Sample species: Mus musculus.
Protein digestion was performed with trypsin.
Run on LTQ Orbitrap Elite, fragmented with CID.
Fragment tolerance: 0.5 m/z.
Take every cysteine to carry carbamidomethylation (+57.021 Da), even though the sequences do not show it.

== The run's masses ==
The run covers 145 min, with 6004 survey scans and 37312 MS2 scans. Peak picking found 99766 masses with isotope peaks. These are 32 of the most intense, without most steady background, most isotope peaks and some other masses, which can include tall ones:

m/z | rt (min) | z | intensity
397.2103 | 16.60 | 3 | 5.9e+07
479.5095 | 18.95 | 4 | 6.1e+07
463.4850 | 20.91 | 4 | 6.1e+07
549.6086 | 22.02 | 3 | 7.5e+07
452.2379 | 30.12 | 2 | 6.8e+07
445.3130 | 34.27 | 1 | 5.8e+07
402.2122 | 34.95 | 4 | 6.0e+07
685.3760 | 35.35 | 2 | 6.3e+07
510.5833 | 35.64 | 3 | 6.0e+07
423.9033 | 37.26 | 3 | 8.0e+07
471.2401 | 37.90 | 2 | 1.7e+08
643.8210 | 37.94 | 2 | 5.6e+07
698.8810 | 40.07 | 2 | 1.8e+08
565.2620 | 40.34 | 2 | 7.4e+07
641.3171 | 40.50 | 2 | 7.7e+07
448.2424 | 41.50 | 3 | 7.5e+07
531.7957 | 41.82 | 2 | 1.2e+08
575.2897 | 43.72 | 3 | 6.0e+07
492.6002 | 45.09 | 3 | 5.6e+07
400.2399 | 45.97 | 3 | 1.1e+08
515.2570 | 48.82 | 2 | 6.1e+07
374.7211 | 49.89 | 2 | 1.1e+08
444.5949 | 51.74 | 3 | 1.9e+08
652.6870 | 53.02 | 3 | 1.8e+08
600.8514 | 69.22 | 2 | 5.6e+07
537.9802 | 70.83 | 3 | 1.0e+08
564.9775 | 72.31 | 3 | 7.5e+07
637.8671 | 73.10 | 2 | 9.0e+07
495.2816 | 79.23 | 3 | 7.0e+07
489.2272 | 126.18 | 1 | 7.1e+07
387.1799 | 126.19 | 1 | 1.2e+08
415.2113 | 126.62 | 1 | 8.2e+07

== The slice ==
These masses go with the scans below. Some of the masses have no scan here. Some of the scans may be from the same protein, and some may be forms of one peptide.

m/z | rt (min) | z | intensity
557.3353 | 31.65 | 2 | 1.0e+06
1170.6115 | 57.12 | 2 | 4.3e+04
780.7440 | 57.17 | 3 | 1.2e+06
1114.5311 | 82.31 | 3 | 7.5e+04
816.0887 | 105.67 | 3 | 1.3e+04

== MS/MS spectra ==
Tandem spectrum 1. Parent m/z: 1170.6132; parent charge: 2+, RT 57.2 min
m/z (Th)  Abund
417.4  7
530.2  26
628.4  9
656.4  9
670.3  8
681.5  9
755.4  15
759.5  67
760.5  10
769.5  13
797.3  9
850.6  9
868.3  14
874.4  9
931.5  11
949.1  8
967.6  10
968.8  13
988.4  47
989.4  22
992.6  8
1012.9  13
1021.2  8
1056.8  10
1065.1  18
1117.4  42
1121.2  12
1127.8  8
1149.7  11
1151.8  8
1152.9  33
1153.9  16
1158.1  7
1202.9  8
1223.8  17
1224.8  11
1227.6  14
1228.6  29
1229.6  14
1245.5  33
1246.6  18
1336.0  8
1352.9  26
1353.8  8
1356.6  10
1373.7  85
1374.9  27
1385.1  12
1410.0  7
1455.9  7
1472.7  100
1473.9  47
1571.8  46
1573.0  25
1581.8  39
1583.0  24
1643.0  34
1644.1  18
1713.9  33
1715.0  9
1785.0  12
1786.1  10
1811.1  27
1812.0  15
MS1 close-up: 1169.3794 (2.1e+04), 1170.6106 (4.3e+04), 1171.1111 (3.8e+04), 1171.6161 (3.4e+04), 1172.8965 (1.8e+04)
Suggested sequence: VLSQQAAAVVKQEGGDNDLIER (99%)
Protein: Adenylosuccinate lyase (Adsl, P54822)
Peak labels:
y3	417.4
y4	530.2
y5-NH3	628.4
a7	670.3
b7-NH3	681.5
y6	759.5
y6 M+1	760.5
b8	769.5
b9-H2O	850.6
b9	868.3
y7	874.4
y8	931.5
b10	967.6
y9	988.4
y9 M+1	989.4
y19^2	1021.2
y10	1117.4
y21^2	1121.2
b12	1223.8
b12 M+1	1224.8
y11-H2O	1227.6
y11-NH3	1228.6
y11-NH3 M+1	1229.6
y11	1245.5
y11 M+1	1246.6
b13	1352.9
b13 M+1	1353.8
y12-NH3	1356.6
y12	1373.7
y12 M+1	1374.9
b14	1410.0
y13-NH3	1455.9
y13	1472.7
y14	1571.8
y14 M+1	1573.0
b16	1581.8
y15	1643.0
y15 M+1	1644.1
y16	1713.9
y16 M+1	1715.0
y17	1785.0
y17 M+1	1786.1
b18	1811.1
b18 M+1	1812.0

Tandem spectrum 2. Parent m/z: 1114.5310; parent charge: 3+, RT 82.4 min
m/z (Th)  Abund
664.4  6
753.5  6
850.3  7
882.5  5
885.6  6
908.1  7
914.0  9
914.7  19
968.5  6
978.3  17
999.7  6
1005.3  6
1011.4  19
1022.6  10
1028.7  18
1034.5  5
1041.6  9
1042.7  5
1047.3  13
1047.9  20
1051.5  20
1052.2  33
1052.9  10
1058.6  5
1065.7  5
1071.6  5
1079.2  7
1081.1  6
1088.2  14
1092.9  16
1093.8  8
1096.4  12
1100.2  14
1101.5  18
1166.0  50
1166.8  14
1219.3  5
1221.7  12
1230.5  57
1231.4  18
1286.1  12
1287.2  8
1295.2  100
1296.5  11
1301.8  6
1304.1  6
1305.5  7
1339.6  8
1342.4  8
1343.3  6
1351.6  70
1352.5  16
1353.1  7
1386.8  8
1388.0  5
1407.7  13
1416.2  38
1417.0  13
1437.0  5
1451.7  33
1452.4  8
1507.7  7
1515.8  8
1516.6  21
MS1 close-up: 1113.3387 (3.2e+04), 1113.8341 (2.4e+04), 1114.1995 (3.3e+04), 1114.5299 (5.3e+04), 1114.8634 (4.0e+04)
Suggested sequence: FYEAELEELDFQ(deam)GATEESRQHINTWVAK (70%) or FYEAELEELDFQGATEESRQ(deam)HINTWVAK (15%) or FYEAELEELDFQGATEESRQHIN(deam)TWVAK (5%) or another sequence or form (10%)
Too few site-determining ions to place the modification firmly.
Protein: Serpin B6 (Serpinb6, Q60854)
Peak labels for the leading candidate:
b6	753.5
b7	882.5
y15^2	885.6
y16^2	914.0
y8	968.5
y17^2	978.3
b8	1011.4
y18^2	1052.2
y9	1096.4
y20^2	1166.0
y21-H2O^2 or b10-H2O	1221.7
y21^2	1230.5
y22^2	1295.2
y11	1339.6
y23^2	1351.6
y24^2	1416.2
y25^2	1451.7
b12	1515.8
y26^2	1516.6

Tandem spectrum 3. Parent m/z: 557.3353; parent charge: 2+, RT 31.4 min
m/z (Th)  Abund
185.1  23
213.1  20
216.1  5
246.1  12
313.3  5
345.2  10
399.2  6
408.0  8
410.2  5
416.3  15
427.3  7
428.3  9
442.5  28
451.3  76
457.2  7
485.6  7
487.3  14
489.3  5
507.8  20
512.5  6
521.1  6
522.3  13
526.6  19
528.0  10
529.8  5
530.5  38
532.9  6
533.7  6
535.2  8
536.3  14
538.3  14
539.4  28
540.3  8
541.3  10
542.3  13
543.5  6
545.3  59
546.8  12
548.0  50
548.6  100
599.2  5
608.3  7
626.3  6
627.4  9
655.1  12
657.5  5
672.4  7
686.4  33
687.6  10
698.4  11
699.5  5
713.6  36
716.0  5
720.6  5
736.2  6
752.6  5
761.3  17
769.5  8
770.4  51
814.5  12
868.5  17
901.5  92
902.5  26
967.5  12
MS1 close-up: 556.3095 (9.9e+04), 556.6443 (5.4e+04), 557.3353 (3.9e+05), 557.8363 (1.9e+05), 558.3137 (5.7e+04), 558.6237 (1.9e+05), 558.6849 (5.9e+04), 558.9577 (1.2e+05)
Compared with scan 1, this peptide measures about 1226.56 Da lighter. The peaks in common include that scan's b8, b9 and b10. Moved by the same mass, divided by the ion's charge: that scan's y13 to 246.1 (y2 here), y14 to 345.2 (y3 here), y15 to 416.3 (y4 here), y16 to 487.3 (y5 here), y21^2 to 507.8 (y10^2 here).
Suggested sequence: VLSQQAAAVVK (99%)
Protein: Adenylosuccinate lyase (Adsl, P54822)
Peak labels:
a2	185.1
b2	213.1
y2	246.1
y3	345.2
y4-NH3	399.2
b4-H2O	410.2
y4	416.3
b4	428.3
y9^2	451.3
y5	487.3
y10^2	507.8
b5-H2O	538.3
b5-NH3	539.4
precursor-H2O^2	548.6
b6	627.4
y7	686.4
y7 M+1	687.6
b7	698.4
b7 M+1	699.5
b8	769.5
y8	814.5
b9	868.5
y9	901.5
y9 M+1	902.5
b10	967.5

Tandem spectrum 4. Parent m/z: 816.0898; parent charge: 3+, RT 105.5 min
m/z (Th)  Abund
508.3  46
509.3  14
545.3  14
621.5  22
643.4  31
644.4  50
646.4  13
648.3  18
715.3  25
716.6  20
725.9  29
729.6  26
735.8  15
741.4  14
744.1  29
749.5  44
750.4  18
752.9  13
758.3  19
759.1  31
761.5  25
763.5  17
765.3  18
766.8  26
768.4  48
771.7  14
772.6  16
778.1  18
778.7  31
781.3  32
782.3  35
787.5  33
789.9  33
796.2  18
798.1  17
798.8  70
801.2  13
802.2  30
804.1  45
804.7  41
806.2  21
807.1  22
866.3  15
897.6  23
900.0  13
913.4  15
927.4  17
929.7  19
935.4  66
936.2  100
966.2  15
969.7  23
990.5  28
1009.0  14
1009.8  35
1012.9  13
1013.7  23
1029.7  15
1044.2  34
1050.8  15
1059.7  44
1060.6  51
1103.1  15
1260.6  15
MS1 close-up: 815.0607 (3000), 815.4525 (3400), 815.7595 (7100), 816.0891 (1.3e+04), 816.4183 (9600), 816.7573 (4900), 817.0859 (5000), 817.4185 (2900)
Suggested sequence: AVKESTVTLQQ(deam)AEYEFLSFVR (55%) or AVKESTVTLQ(deam)QAEYEFLSFVR (35%)
Too few site-determining ions to place the modification firmly.
Protein: Oligoribonuclease, mitochondrial (Rexo2, Q9D8S4)
Peak labels for the leading candidate:
y4	508.3
y4 M+1	509.3
y5	621.5
b7	715.3
y12^2	759.1
y6	768.4
y14^2	866.3
y7	897.6
b16^2	913.4
y17^2	1009.8
b18^2	1013.7
y8	1060.6
y10	1260.6

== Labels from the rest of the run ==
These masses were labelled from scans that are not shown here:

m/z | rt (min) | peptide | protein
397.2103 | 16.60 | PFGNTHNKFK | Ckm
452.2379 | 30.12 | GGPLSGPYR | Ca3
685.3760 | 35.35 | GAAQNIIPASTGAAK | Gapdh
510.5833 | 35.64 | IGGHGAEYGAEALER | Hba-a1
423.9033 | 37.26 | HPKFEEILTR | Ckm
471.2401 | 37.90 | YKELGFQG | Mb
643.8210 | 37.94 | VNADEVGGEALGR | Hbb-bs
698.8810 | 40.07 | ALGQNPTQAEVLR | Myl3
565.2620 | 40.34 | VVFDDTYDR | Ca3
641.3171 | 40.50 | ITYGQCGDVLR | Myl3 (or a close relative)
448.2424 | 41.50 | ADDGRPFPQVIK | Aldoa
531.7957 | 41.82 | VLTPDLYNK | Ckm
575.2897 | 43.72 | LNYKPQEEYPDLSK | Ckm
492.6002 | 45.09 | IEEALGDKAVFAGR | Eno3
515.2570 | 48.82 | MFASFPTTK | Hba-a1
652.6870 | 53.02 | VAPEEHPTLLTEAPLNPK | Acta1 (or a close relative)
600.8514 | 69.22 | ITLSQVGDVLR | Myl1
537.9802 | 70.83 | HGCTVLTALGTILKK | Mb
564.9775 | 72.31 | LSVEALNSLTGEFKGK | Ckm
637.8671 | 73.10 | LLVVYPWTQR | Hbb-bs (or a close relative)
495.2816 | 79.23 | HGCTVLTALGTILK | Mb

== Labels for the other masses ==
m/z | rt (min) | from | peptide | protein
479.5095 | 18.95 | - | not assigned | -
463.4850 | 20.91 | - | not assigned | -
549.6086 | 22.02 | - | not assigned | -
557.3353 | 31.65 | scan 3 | VLSQQAAAVVK | Adsl
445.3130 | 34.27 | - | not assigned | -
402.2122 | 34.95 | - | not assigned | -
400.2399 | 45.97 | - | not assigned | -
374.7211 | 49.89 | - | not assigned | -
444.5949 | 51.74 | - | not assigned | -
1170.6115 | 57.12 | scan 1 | VLSQQAAAVVKQEGGDNDLIER | Adsl
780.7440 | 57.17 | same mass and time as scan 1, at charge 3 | VLSQQAAAVVKQEGGDNDLIER | Adsl
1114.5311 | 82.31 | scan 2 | FYEAELEELDFQ(deam)GATEESRQHINTWVAK (site uncertain) | Serpinb6
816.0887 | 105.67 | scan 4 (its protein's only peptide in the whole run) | AVKESTVTLQQ(deam)AEYEFLSFVR (site uncertain) | Rexo2 (rests on one peptide)
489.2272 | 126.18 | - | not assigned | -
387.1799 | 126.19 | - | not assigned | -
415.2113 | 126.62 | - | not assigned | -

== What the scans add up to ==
- Scans 1 and 3: 2 peptides of Adenylosuccinate lyase (Adsl, P54822). These scans cover residues 405-426 of its 484 residues.